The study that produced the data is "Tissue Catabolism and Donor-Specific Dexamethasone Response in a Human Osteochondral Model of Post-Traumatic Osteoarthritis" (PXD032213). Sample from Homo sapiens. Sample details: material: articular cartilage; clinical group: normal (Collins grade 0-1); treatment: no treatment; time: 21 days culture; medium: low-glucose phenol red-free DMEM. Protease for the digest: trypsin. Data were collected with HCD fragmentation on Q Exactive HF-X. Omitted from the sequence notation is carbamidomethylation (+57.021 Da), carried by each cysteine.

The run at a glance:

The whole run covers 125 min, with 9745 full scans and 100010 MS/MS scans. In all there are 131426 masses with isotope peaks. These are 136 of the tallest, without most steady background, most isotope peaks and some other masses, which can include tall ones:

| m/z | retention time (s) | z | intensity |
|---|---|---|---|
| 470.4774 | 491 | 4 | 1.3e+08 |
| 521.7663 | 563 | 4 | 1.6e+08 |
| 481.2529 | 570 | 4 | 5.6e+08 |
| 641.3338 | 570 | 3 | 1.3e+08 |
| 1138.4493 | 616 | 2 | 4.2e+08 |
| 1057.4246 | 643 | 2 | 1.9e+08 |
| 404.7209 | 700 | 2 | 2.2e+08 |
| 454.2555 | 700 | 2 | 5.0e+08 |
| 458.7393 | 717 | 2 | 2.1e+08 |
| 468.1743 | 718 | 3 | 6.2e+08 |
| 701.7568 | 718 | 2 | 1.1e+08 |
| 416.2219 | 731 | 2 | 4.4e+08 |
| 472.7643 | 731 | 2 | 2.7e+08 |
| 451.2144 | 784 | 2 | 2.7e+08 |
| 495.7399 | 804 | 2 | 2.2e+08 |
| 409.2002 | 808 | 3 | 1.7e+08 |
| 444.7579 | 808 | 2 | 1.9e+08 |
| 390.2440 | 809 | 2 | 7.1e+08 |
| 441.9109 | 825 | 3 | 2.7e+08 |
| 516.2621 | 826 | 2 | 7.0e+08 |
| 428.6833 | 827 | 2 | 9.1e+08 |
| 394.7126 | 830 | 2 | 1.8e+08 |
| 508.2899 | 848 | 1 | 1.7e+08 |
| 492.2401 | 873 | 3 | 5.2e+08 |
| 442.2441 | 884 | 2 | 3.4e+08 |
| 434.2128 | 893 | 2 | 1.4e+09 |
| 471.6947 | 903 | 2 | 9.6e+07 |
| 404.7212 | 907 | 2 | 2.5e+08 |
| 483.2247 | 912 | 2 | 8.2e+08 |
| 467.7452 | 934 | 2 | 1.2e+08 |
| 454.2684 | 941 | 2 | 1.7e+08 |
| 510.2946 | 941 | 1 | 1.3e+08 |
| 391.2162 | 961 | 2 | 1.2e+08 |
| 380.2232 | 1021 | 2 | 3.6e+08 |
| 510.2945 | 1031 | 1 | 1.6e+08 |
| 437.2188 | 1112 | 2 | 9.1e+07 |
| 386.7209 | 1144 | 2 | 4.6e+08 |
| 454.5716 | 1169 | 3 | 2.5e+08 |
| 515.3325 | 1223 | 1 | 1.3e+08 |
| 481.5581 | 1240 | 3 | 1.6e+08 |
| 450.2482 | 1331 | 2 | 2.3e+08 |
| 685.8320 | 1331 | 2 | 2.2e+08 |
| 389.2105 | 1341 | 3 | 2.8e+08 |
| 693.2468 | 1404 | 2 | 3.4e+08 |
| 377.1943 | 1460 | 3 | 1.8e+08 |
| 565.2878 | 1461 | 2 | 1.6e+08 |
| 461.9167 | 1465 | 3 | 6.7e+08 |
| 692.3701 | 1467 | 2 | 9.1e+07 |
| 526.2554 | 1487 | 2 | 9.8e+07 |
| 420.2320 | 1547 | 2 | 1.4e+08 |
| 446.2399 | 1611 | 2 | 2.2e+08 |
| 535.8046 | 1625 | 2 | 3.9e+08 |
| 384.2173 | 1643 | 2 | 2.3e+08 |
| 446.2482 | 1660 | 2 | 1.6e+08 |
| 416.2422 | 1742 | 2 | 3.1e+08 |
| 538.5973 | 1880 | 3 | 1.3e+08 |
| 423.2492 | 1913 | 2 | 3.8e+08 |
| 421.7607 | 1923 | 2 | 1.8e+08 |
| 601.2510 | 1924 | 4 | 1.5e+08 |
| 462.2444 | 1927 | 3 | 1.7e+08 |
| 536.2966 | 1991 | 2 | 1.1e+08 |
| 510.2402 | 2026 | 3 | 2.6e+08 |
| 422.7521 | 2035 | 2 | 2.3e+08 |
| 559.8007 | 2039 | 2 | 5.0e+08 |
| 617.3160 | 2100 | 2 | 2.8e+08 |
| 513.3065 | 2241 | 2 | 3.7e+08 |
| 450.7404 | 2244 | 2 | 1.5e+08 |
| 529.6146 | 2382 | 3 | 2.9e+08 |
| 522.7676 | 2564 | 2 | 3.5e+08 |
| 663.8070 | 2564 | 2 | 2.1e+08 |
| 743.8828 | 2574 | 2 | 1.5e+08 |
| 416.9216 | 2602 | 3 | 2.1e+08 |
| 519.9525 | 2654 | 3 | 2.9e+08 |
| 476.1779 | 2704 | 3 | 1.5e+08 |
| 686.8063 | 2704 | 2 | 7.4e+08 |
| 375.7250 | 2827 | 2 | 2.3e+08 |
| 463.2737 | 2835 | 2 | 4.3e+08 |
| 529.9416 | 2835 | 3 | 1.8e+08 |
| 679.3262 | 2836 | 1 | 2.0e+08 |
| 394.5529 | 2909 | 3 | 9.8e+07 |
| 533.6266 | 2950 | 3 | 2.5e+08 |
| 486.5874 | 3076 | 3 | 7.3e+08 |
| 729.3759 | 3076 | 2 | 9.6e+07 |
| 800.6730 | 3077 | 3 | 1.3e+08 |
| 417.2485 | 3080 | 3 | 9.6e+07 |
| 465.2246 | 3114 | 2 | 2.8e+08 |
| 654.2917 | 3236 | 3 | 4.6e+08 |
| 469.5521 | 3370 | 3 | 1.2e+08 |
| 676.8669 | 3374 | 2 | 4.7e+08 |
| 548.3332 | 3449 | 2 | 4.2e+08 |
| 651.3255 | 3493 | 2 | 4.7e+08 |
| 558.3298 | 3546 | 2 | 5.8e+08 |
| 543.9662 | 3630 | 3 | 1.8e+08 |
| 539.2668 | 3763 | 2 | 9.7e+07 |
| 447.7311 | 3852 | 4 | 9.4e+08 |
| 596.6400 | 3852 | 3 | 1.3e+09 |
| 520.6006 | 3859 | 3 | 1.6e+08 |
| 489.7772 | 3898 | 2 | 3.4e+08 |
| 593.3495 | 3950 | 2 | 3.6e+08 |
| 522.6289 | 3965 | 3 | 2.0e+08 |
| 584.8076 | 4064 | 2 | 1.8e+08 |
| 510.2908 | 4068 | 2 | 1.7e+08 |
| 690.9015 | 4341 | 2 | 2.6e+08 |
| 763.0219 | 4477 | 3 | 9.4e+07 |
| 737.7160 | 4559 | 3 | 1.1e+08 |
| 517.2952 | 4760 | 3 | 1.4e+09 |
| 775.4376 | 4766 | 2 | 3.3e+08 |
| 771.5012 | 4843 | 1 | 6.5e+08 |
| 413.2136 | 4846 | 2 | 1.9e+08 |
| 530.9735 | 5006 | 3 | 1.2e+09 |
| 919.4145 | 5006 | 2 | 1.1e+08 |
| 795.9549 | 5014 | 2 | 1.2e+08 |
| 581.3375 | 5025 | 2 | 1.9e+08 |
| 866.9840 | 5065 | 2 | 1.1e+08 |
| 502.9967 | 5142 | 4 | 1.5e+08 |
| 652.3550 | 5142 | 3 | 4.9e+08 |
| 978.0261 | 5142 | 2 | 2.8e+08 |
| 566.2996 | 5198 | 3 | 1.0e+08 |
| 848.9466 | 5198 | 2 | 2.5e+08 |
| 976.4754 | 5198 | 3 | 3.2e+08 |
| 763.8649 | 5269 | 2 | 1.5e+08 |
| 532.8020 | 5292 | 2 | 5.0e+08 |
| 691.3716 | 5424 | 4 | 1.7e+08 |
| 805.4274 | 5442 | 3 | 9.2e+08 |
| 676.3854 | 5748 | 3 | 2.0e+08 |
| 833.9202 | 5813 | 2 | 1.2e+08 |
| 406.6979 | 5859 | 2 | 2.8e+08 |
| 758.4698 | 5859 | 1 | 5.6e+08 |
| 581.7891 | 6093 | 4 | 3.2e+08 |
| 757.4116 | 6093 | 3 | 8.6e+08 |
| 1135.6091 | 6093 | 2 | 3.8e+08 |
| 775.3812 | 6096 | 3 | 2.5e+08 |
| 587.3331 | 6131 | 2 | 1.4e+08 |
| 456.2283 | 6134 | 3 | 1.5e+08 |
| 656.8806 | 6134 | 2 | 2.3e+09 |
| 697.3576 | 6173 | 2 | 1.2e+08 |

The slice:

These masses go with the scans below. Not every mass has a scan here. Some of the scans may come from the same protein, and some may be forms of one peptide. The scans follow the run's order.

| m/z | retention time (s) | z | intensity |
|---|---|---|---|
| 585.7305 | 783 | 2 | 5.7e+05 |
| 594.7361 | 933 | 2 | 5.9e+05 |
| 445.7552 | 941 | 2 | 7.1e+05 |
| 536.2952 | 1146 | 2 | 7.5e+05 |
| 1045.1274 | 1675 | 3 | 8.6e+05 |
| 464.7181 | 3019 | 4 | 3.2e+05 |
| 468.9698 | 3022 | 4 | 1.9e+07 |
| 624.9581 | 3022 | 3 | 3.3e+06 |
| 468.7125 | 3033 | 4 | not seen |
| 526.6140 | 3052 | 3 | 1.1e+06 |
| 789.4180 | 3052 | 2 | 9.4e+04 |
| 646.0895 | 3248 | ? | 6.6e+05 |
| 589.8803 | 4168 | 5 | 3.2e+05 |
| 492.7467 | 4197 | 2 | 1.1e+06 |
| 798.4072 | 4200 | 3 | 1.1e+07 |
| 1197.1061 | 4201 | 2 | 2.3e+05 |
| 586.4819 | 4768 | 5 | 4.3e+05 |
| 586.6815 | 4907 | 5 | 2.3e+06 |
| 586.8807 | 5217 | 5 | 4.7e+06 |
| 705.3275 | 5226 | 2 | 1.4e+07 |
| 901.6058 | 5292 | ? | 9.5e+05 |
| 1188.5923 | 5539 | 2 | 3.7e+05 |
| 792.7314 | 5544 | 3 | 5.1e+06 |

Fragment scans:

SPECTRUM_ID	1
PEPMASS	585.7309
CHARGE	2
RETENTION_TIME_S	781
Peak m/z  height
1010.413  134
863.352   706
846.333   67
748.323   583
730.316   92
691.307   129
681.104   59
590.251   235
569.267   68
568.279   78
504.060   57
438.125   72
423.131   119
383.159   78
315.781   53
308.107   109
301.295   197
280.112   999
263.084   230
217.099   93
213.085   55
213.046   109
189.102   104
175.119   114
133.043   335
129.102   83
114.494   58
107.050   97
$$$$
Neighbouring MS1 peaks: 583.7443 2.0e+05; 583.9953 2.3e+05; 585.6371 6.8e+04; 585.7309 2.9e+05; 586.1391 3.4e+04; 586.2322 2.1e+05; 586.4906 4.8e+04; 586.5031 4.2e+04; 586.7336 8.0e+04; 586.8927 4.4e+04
Assignments: a1 (133.043) | y1 (175.119) | a2 (280.112) | b2 (308.107) | b3 (423.131) | y6 (590.251) | y7 (691.307) | y8-H2O (730.316) | y8 (748.323) | y9-NH3 (846.333) | y9 (863.352) | y10 (1010.413)
Ranked matches: {"CFDGTS(-18.01)DGSSR": "outside chance, 20%", "CFDGTSDGS(-18.01)SR": "outside chance, 20%", "CFDGTSDGSS(-18.01)R": "outside chance, 20%", "CFDGTSD(-18.01)GSSR": "outside chance, 20%"}
Localization is not certain.
Source protein: Cartilage intermediate layer protein 1 (CILP, O75339)

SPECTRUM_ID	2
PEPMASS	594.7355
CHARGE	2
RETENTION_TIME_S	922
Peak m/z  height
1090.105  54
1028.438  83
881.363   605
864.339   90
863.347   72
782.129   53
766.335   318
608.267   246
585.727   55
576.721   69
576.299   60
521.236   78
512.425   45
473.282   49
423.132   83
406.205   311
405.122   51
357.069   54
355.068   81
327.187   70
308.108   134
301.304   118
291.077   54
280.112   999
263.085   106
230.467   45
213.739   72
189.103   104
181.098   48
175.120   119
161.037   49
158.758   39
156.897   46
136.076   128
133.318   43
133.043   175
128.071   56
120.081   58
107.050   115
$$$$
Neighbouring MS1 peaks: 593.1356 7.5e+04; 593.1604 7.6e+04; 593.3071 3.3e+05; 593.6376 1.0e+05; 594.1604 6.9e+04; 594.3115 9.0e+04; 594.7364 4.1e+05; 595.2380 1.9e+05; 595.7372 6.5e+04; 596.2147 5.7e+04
Assignments: imm F (120.081) | a1 (133.043) | y1 (175.120) | a2 (280.112) | b2 (308.108) | b3-H2O (405.122) | y4 (406.205) | b3 (423.132) | y5 (521.236) | prec-H2O(2+) (585.727) | y6 (608.267) | y8 (766.335) | y9-H2O (863.347) | y9-NH3 (864.339) | y9 (881.363) | y10 (1028.438)
Ranked matches: {"CFDGTSDGSSR": "secure, 99%"}
Source protein: Cartilage intermediate layer protein 1 (CILP, O75339)

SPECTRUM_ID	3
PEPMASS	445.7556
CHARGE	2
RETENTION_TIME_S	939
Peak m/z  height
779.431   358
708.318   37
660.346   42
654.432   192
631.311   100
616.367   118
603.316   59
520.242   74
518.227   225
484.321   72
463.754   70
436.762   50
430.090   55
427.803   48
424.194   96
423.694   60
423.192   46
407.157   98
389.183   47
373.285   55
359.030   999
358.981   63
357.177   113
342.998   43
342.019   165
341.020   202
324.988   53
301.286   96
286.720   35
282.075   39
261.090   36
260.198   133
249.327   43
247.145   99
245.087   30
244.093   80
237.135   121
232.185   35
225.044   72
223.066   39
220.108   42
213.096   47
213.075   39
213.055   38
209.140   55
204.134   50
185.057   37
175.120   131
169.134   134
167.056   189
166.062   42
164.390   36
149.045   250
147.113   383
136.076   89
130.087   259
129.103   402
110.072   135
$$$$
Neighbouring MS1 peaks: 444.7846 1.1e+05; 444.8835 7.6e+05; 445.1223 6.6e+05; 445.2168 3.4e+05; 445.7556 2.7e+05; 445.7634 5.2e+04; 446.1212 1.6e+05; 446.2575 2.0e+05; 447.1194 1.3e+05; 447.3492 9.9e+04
Assignments: -
Ranked matches: no reliable match

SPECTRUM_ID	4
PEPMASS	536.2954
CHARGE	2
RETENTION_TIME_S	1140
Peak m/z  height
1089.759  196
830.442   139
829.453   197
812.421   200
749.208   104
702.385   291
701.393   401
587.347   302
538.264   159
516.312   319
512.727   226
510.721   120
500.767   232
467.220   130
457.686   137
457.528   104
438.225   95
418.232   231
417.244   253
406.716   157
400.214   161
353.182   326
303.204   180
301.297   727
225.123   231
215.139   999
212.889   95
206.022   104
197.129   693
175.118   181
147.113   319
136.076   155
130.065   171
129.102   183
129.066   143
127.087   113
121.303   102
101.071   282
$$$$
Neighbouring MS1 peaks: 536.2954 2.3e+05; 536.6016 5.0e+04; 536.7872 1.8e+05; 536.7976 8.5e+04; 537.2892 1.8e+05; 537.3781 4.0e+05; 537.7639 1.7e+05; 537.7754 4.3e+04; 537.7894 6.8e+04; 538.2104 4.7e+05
Assignments: imm Q (101.071) | y1-H2O (129.102) | y1 (147.113) | a2 (215.139) | b2-H2O (225.123) | y3 (303.204) | b3-H2O (353.182) | y4-NH3 (400.214) | y8-NH3(2+) (406.716) | y4 (417.244) | b4-H2O (467.220) | y5 (516.312) | b5-H2O (538.264) | y6 (587.347) | y7 (701.393) | y8-NH3 (812.421) | y8 (829.453)
Ranked matches: {"EIQNAVNGVK": "secure, 99%"}
Source protein: Clusterin (CLU, P10909)

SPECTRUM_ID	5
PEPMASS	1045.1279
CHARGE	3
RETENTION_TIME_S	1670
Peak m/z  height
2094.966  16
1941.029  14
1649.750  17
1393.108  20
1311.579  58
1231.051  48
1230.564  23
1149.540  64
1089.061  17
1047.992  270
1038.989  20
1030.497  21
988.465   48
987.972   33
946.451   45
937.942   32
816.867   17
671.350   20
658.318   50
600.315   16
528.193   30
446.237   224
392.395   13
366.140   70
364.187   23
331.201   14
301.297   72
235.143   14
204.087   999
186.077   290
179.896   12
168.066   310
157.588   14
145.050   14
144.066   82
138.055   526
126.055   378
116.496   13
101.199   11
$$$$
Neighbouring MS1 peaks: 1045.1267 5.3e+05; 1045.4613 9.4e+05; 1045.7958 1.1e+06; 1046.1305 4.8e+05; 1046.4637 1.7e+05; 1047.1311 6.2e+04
Assignments: -
Ranked matches: no peptide assigned

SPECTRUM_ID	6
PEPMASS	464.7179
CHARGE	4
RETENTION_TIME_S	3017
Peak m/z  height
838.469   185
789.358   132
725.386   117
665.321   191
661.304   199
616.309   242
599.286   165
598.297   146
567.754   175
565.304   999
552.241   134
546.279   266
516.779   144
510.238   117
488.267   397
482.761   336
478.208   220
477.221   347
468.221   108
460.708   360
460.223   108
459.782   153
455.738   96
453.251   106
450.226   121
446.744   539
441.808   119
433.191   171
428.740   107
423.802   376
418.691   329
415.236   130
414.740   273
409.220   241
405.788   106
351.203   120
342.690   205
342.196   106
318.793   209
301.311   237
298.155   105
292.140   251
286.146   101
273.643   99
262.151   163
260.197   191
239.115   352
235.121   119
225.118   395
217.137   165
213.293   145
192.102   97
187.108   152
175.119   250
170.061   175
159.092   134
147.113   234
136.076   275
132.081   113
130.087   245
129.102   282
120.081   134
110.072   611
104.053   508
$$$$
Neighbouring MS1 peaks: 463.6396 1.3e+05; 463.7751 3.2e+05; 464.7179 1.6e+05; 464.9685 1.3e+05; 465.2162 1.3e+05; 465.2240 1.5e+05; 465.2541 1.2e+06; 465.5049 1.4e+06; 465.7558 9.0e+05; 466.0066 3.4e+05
Assignments: imm M (104.053) | imm H (110.072) | imm F (120.081) | y1 (175.119) | y2 (262.151) | y4(2+) (273.643) | y3 (409.220) | y7(2+) (460.708) | b4 (478.208) | y8(2+) (510.238) | y4 (546.279) | y9(2+) (567.754) | y5 (661.304) | y6 (789.358)
Ranked matches: {"(-17.03)-QQTHMLDVMQDHFSR": "probable, 90%"}
Source protein: Clusterin (CLU, P10909)

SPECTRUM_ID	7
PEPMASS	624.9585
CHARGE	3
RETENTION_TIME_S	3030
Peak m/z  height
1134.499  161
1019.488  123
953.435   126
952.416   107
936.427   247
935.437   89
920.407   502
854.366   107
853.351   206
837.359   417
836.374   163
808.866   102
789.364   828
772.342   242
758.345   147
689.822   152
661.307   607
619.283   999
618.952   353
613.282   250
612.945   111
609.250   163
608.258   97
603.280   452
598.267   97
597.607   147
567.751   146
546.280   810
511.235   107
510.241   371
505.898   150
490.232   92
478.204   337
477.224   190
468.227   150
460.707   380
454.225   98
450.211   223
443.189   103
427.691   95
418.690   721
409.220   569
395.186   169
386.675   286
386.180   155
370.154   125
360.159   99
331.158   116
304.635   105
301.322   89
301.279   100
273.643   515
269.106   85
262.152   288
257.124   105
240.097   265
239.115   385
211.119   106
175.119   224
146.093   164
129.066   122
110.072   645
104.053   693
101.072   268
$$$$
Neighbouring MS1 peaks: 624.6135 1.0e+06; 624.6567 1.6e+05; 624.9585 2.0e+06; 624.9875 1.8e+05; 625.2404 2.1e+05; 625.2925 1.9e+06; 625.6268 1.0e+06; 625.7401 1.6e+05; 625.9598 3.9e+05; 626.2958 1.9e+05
Compared with scan 6, this peptide measures about 17.01 Da heavier. Shared peaks include that scan's y3, y4, y4(2+), y5, y6, y7(2+), y8(2+) and y9(2+).
Assignments: a1 (101.072) | imm M (104.053) | imm H (110.072) | y1 (175.119) | b2-H2O (239.115) | b2-NH3 (240.097) | b2 (257.124) | y2 (262.152) | int HM (269.106) | y4(2+) (273.643) | b5-H2O(2+) (304.635) | y5(2+) (331.158) | int MLD (360.159) | int THM (370.154) | y6-H2O(2+) (386.180) | y6-NH3(2+) (386.675) | y6(2+) (395.186) | y3 (409.220) | b7-H2O(2+) (418.690) | b7(2+) (427.691) | y7(2+) (460.707) | b8-H2O(2+) (468.227) | b8(2+) (477.224) | b4-NH3 (478.204) | y12(3+) (505.898) | y8(2+) (510.241) | y4 (546.280) | y9(2+) (567.751) | b10-NH3(2+) (598.267) | b5-H2O (608.258) | b5-NH3 (609.250) | prec-H2O(3+) (618.952) | prec-NH3(3+) (619.283) | y5 (661.307) | y11(2+) (689.822) | y12(2+) (758.345) | y6-NH3 (772.342) | y6 (789.364) | y13(2+) (808.866) | b7-H2O (836.374) | b7-NH3 (837.359) | y7 (920.407) | b8-H2O (935.437) | b8-NH3 (936.427) | y8 (1019.488) | y9 (1134.499)
Ranked matches: {"QQTHMLDVMQDHFSR": "secure, 99%"}
Source protein: Clusterin (CLU, P10909)

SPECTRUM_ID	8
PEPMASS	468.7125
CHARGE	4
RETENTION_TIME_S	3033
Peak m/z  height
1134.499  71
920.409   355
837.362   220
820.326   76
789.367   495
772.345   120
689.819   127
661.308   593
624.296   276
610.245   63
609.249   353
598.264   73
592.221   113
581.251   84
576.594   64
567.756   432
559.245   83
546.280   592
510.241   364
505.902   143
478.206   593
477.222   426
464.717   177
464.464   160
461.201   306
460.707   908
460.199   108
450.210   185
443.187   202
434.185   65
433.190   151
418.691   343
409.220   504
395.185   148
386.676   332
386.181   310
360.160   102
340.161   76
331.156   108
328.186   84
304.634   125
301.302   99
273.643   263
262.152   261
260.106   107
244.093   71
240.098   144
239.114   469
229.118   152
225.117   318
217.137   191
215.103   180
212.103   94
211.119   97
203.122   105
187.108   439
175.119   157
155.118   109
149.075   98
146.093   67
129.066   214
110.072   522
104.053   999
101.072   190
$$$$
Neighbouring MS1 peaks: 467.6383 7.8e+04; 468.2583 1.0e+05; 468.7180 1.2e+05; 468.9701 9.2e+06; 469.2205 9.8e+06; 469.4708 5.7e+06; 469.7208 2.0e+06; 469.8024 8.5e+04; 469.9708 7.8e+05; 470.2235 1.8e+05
Relative to scan 6, this peptide measures about 15.98 Da heavier. Recurring here: that scan's y3, y4, y4(2+), y5, y6, y7(2+), y8(2+) and y9(2+).
Assignments: imm Q (101.072) | imm M (104.053) | imm H (110.072) | y1 (175.119) | int DV-CO (187.108) | int TH-CO (211.119) | a2 (212.103) | int DV (215.103) | int LD (229.118) | int TH (239.114) | b2 (240.098) | int QD (244.093) | int MQ (260.106) | y2 (262.152) | y4(2+) (273.643) | int LDV (328.186) | y5(2+) (331.156) | y6-H2O(2+) (386.181) | y6-NH3(2+) (386.676) | y6(2+) (395.185) | y3 (409.220) | a4 (450.210) | b4-H2O (460.199) | y7(2+) (460.707) | b4 (478.206) | y8(2+) (510.241) | y4 (546.280) | y9-NH3(2+) (559.245) | y9(2+) (567.756) | y10(2+) (624.296) | y5 (661.308) | y6-NH3 (772.345) | y6 (789.367) | y7 (920.409) | y9 (1134.499)
Ranked matches: {"(-17.03)-QQTHM(+15.99)LDVMQDHFSR": "secure, 99%"}
Source protein: Clusterin (CLU, P10909)

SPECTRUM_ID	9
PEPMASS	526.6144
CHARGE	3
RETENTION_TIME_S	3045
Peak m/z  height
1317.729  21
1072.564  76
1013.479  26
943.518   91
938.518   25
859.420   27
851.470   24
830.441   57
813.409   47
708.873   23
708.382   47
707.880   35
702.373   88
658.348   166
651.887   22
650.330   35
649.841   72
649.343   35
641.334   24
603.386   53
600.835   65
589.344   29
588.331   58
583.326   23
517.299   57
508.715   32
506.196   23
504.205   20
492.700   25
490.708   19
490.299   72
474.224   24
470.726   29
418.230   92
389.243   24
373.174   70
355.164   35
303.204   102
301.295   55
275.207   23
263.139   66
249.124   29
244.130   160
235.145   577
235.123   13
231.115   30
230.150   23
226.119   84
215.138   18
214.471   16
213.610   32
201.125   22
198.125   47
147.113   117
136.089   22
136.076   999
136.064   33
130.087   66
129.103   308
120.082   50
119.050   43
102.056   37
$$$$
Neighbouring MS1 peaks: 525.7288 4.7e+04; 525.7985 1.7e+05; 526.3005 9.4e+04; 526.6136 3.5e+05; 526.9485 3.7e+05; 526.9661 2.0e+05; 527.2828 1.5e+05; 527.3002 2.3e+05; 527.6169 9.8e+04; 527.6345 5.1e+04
Assignments: imm E (102.056) | y1-H2O (129.103) | y1-NH3 (130.087) | imm Y (136.076) | y1 (147.113) | a2 (235.145) | int N(+0.98)K (244.130) | b2 (263.139) | y3 (303.204) | int N(+0.98)KE-H2O (355.164) | int N(+0.98)KE (373.174) | y4 (418.230) | y5 (517.299) | y6 (588.331) | y11(2+) (600.835) | y12-H2O(2+) (649.343) | y12-NH3(2+) (649.841) | y12(2+) (658.348) | y7 (702.373) | y13(2+) (707.880) | y13(2+) iso1 (708.382) | y8-NH3 (813.409) | y8 (830.441) | b7-NH3 (859.420) | y9 (943.518) | y10 (1072.564)
Ranked matches: {"YVN(+0.98)KEIQNAVN(+0.98)GVK": "secure, 99%"}
Source protein: Clusterin (CLU, P10909)

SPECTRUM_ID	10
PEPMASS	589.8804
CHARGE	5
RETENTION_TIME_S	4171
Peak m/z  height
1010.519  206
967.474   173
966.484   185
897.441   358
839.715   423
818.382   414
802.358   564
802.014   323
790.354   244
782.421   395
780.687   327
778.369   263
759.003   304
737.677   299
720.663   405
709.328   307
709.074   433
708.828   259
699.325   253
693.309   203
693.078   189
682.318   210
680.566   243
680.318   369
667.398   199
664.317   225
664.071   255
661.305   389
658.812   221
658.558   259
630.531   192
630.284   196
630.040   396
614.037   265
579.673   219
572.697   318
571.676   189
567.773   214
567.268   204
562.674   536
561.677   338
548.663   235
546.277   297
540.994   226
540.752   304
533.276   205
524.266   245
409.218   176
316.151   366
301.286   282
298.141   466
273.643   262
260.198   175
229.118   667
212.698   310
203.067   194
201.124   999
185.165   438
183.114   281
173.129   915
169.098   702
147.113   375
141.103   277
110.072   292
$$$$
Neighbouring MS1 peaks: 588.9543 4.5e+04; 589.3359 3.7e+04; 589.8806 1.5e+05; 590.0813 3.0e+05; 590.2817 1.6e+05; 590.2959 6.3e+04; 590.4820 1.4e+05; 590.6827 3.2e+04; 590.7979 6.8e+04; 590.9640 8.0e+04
Assignments: imm H (110.072) | a2 (201.124) | b2 (229.118) | y4(2+) (273.643) | b3-H2O (298.141) | b3 (316.151) | y3 (409.218) | y4 (546.277) | y5 (661.305) | y18(3+) (759.003) | y6 (790.354) | y19(3+) (802.014) | y20(3+) (839.715)
Ranked matches: {"IDSLLENDRQQTHM(+15.99)LDVMQ(+0.98)DHFSR": "outside chance, 30%", "IDSLLENDRQQTHMLDVM(+15.99)Q(+0.98)DHFSR": "outside chance, 30%", "IDSLLEN(+0.98)DRQQTHM(+15.99)LDVMQDHFSR": "outside chance, 15%", "something unlisted": "outside chance, 25%"}
Localization is not certain.
Source protein: Clusterin (CLU, P10909), if the peptide is right

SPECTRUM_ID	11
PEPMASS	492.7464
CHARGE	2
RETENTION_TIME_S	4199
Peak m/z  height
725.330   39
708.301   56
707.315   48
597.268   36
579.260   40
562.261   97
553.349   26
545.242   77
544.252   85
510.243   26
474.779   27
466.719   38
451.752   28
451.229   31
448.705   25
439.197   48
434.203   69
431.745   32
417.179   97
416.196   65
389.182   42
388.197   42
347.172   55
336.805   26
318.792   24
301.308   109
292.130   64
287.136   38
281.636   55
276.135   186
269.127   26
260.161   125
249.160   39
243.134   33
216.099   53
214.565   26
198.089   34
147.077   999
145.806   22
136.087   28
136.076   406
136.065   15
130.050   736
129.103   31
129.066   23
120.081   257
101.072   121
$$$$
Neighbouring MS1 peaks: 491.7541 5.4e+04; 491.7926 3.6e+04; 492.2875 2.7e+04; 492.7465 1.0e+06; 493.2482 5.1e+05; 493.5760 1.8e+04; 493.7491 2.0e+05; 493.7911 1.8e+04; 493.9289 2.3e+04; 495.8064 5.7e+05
Assignments: a1 (101.072) | imm F (120.081) | y1-H2O (129.066) | y1-NH3 (130.050) | imm Y (136.076) | y1 (147.077) | b2-H2O (198.089) | b2 (216.099) | y2-NH3 (243.134) | y2 (260.161) | b3-H2O (269.127) | int FQ (276.135) | b3 (287.136) | int QY (292.130) | int AFQ (347.172) | b4-H2O (416.196) | b4-NH3 (417.179) | b4 (434.203) | int FQY (439.197) | b5-H2O (544.252) | b5-NH3 (545.242) | b5 (562.261) | b6-H2O (707.315) | b6-NH3 (708.301) | b6 (725.330)
Ranked matches: {"QSAFQYLQ": "secure, 99%"}
Source protein: Cartilage intermediate layer protein 1 (CILP, O75339)

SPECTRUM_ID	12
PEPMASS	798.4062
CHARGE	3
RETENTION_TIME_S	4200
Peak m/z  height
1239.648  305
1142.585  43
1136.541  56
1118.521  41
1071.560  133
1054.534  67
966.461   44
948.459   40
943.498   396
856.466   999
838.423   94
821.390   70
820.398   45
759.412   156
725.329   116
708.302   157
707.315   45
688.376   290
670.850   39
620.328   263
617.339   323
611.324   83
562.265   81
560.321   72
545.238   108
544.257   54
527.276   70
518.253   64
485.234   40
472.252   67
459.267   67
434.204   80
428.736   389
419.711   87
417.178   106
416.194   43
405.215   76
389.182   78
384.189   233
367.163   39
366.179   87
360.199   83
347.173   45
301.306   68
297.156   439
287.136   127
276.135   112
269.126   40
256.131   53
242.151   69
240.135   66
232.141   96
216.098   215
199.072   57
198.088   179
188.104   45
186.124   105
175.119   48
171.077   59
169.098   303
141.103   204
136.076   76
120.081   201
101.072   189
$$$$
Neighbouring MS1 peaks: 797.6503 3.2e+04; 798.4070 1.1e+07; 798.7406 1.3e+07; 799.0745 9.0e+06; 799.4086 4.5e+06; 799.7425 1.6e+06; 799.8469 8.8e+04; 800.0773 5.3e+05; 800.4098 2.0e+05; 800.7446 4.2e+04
Against scan 11, the neutral mass is about 1408.72 Da heavier. Shared peaks include scan 11's b2, b3, b4, b5 and b6.
Assignments: a1 (101.072) | imm F (120.081) | imm Y (136.076) | int PA-CO (141.103) | int PA (169.098) | y1 (175.119) | a2 (188.104) | b2-H2O (198.088) | b2-NH3 (199.072) | b2 (216.098) | y2 (232.141) | int PAA (240.135) | int LQ (242.151) | int SPA (256.131) | b3-H2O (269.126) | int FQ (276.135) | b3 (287.136) | int PAQ (297.156) | int AFQ (347.173) | y3 (360.199) | int PAQS (384.189) | int QYL (405.215) | b4-H2O (416.194) | b4-NH3 (417.178) | y9(2+) (428.736) | b4 (434.204) | y4 (459.267) | y10(2+) (472.252) | y11-H2O(2+) (527.276) | b5-H2O (544.257) | b5-NH3 (545.238) | y5 (560.321) | b5 (562.265) | y13-H2O(2+) (611.324) | y6 (617.339) | y13(2+) (620.328) | y14(2+) (670.850) | y7 (688.376) | b6-H2O (707.315) | b6-NH3 (708.302) | b6 (725.329) | y8 (759.412) | b7-H2O (820.398) | b7-NH3 (821.390) | y9 (856.466) | y10 (943.498) | b8-H2O (948.459) | b8 (966.461) | y11-NH3 (1054.534) | y11 (1071.560) | b10-H2O (1136.541) | y12 (1142.585) | y13 (1239.648)
Ranked matches: {"QSAFQYLQSTPAQSPAAGTVQGR": "secure, 99%"}
Source protein: Cartilage intermediate layer protein 1 (CILP, O75339)

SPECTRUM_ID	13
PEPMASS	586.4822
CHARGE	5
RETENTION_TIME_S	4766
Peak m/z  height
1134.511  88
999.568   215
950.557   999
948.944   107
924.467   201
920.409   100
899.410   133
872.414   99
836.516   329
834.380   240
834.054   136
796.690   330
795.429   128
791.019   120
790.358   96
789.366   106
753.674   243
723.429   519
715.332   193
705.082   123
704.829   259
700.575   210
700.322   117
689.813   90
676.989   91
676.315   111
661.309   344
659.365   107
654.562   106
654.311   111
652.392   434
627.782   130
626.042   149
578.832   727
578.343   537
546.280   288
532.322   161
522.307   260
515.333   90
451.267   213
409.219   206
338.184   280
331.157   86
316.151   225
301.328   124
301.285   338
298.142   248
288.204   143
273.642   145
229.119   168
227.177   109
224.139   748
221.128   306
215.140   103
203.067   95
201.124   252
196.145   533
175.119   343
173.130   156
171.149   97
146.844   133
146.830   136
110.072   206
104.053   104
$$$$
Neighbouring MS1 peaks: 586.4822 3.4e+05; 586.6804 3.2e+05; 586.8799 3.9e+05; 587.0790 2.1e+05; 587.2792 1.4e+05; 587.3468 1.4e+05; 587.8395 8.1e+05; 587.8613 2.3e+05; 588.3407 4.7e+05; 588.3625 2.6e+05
Relative to scan 7, this peptide measures about 1055.52 Da heavier. Recurring here: scan 7's y4, y4(2+), y5, y5(2+), y6, y7, y9 and y11(2+).
Assignments: imm M (104.053) | imm H (110.072) | y1 (175.119) | a2 (201.124) | b2 (229.119) | y4(2+) (273.642) | b3-H2O (298.142) | b3 (316.151) | y5(2+) (331.157) | y3 (409.219) | y4 (546.280) | y5 (661.309) | y16(3+) (676.989) | y11(2+) (689.813) | y17(3+) (715.332) | y6 (789.366) | y20(3+) (834.054) | y7 (920.409) | y9 (1134.511)
Ranked matches: {"IDSLLENDRQQTHMLDVMQDHFSR": "secure, 99%"}
Source protein: Clusterin (CLU, P10909)

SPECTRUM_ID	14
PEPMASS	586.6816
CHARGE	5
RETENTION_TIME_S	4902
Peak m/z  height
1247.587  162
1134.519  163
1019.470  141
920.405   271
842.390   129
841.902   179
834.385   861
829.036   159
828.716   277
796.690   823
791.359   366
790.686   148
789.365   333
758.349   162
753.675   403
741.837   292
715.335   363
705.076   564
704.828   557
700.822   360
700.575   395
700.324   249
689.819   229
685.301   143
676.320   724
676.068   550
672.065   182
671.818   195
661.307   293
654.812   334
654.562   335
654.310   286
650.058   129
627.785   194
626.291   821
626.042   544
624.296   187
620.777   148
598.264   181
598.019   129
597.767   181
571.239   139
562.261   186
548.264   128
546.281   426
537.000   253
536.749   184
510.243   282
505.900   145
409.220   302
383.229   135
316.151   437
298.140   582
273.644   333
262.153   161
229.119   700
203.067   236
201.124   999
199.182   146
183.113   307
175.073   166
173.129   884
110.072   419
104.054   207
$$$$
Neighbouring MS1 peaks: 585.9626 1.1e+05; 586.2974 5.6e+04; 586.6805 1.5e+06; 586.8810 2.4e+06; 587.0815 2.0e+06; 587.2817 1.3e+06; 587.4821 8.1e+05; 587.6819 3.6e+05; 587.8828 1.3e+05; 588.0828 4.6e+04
Relative to scan 13, the neutral mass is about 1.00 Da heavier. Recurring here: that scan's y3, y4, y4(2+), y5, y6, y7, y11(2+) and y17(3+). Shifted by that mass, divided by the ion's charge: scan 13's y20(3+) to 834.385.
Assignments: imm M (104.054) | imm H (110.072) | int DS-CO (175.073) | a2 (201.124) | int DS (203.067) | b2 (229.119) | y2 (262.153) | y4(2+) (273.644) | b3-H2O (298.140) | b3 (316.151) | y3 (409.220) | y12(3+) (505.900) | y8(2+) (510.243) | y4 (546.281) | y10(2+) (624.296) | y5 (661.307) | y11(2+) (689.819) | y17(3+) (715.335) | y18(3+) (753.675) | y12(2+) (758.349) | y6 (789.365) | y19(3+) (796.690) | y20(3+) (834.385) | b14(2+) (841.902) | y7 (920.405) | y8 (1019.470) | y10 (1247.587)
Ranked matches: {"IDSLLEN(+0.98)DRQQTHMLDVMQDHFSR": "uncertain, 55%", "IDSLLENDRQ(+0.98)QTHMLDVMQDHFSR": "outside chance, 15%", "IDSLLENDRQQ(+0.98)THMLDVMQDHFSR": "outside chance, 15%", "IDSLLENDRQQTHMLDVMQDHFSR selected as M+1": "outside chance, 5%"}
Source protein: Clusterin (CLU, P10909)

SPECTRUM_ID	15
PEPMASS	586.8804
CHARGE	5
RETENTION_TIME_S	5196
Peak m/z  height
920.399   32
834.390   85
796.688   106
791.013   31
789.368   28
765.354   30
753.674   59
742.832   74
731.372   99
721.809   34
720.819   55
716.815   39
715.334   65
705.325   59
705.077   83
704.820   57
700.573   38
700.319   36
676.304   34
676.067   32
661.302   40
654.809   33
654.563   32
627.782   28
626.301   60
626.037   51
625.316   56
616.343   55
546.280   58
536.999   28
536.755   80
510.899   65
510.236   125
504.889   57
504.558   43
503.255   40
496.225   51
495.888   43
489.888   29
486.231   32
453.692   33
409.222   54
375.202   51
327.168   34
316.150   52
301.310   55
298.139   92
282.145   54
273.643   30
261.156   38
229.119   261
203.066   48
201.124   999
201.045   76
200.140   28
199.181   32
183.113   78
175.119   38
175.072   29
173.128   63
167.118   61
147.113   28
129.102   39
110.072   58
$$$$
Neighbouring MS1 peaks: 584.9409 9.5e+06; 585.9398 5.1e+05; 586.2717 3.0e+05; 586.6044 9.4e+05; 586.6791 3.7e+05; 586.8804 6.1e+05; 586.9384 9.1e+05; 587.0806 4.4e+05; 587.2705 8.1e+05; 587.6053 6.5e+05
Assignments: imm H (110.072) | int DS-CO (175.072) | y1 (175.119) | a2 (201.124) | int DS (203.066) | b2 (229.119) | y4(2+) (273.643) | b3-H2O (298.139) | b3 (316.150) | y3 (409.222) | y8(2+) (510.236) | y4 (546.280) | y5 (661.302) | y17(3+) (715.334) | y18(3+) (753.674) | y6 (789.368) | y19(3+) (796.688) | y20(3+) (834.390) | y7 (920.399)
Ranked matches: {"IDSLLEN(+0.98)DRQQTHMLDVMQDHFSR selected as M+1": "favoured, 70%", "IDSLLENDRQ(+0.98)QTHMLDVMQDHFSR selected as M+1": "outside chance, 20%", "something unlisted": "outside chance, 10%"}
Source protein: Clusterin (CLU, P10909)

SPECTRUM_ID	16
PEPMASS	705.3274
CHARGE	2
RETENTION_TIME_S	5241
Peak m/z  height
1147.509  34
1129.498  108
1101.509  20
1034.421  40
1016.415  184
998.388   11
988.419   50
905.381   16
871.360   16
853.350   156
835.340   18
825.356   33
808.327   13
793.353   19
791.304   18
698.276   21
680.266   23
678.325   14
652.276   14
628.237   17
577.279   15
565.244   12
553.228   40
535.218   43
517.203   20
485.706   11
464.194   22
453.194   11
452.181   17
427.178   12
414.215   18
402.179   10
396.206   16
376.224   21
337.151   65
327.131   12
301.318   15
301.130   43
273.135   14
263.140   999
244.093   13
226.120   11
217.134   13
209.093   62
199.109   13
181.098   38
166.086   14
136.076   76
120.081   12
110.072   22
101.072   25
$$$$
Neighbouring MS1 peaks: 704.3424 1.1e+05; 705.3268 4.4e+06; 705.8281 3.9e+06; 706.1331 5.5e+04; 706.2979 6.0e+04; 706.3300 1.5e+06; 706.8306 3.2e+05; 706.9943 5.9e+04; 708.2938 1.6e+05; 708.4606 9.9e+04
Assignments: imm Q (101.072) | imm H (110.072) | imm F (120.081) | imm Y (136.076) | y1 (166.086) | a2 (199.109) | b2-H2O (209.093) | int PQ (226.120) | int QD (244.093) | y2 (263.140) | int YH-CO (273.135) | int YH (301.130) | b3-H2O (337.151) | y3 (376.224) | int TYH (402.179) | int HYL (414.215) | b7-H2O(2+) (427.178) | b4-H2O (452.181) | int YHY (464.194) | int DTYH (517.203) | b5-H2O (553.228) | int TYHY (565.244) | int YHYL (577.279) | b7-H2O (853.350) | b7 (871.360) | b8-H2O (1016.415) | b8 (1034.421) | b9-H2O (1129.498) | b9 (1147.509)
Ranked matches: {"EPQDTYHYLPF": "favoured, 75%", "something unlisted": "outside chance, 25%"}
Source protein: Clusterin (CLU, P10909), if the peptide is right

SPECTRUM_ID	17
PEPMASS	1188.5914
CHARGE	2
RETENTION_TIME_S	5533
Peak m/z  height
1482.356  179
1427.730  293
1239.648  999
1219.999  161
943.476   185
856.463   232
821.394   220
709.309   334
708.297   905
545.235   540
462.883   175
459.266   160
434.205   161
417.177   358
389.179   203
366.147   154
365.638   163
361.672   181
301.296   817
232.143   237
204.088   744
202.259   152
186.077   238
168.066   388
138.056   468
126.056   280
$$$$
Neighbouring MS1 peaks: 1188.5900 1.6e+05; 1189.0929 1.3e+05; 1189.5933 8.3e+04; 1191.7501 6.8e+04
Against scan 12, this peptide measures about 17.03 Da lighter. The peaks in common include scan 12's y2, y4, y9 and y13. Moved by the same mass: scan 12's b4 to 417.177, b5 to 545.235, b6 to 708.297.
Assignments: y2 (232.143) | a4 (389.179) | b4 (417.177) | int SAFQ (434.205) | y4 (459.266) | b5 (545.235) | b6 (708.297) | b7 (821.394) | y9 (856.463) | y13 (1239.648) | y15 (1427.730)
Ranked matches: {"(-17.03)-QSAFQYLQSTPAQSPAAGTVQGR": "probable, 90%"}
Source protein: Cartilage intermediate layer protein 1 (CILP, O75339)

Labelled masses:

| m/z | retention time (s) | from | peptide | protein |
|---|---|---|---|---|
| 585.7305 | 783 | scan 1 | CFDGTS(-18.01)DGSSR (site uncertain) | CILP |
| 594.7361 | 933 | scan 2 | CFDGTSDGSSR | CILP |
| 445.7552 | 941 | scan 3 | not assigned | - |
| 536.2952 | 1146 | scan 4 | EIQNAVNGVK | CLU |
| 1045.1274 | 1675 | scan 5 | not assigned | - |
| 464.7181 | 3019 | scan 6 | (-17.03)-QQTHMLDVMQDHFSR | CLU |
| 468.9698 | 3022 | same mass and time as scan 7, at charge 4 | QQTHMLDVMQDHFSR | CLU |
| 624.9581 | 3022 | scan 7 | QQTHMLDVMQDHFSR | CLU |
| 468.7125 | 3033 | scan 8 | (-17.03)-QQTHM(+15.99)LDVMQDHFSR | CLU |
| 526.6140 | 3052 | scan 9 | YVN(+0.98)KEIQNAVN(+0.98)GVK | CLU |
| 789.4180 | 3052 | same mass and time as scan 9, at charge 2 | YVN(+0.98)KEIQNAVN(+0.98)GVK | CLU |
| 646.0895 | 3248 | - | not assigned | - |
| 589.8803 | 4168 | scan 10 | IDSLLENDRQQTHM(+15.99)LDVMQ(+0.98)DHFSR (only a guess) | CLU, if the peptide is right |
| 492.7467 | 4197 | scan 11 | QSAFQYLQ | CILP |
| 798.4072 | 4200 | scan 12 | QSAFQYLQSTPAQSPAAGTVQGR | CILP |
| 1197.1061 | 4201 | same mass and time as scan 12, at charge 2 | QSAFQYLQSTPAQSPAAGTVQGR | CILP |
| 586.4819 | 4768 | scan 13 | IDSLLENDRQQTHMLDVMQDHFSR | CLU |
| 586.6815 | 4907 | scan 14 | IDSLLEN(+0.98)DRQQTHMLDVMQDHFSR (modification uncertain) | CLU |
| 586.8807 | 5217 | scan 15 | IDSLLEN(+0.98)DRQQTHMLDVMQDHFSR selected as M+1 (uncertain) | CLU |
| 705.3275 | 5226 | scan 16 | EPQDTYHYLPF (uncertain) | CLU, if the peptide is right |
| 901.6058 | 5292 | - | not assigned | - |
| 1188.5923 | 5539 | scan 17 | (-17.03)-QSAFQYLQSTPAQSPAAGTVQGR | CILP |
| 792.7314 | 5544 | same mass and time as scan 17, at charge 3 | (-17.03)-QSAFQYLQSTPAQSPAAGTVQGR | CILP |

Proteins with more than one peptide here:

- Scans 1, 2, 11, 12 and 17: 3 peptides of Cartilage intermediate layer protein 1 (CILP, O75339). These scans cover residues 1095-1105 and 1127-1149 of its 1184 residues.
- Scans 4, 6, 7, 8, 9, 13, 14 and 15: 4 peptides of Clusterin (CLU, P10909). These scans cover residues 41-54 and 159-182 of its 449 residues. Scans 10 and 16 may belong here too.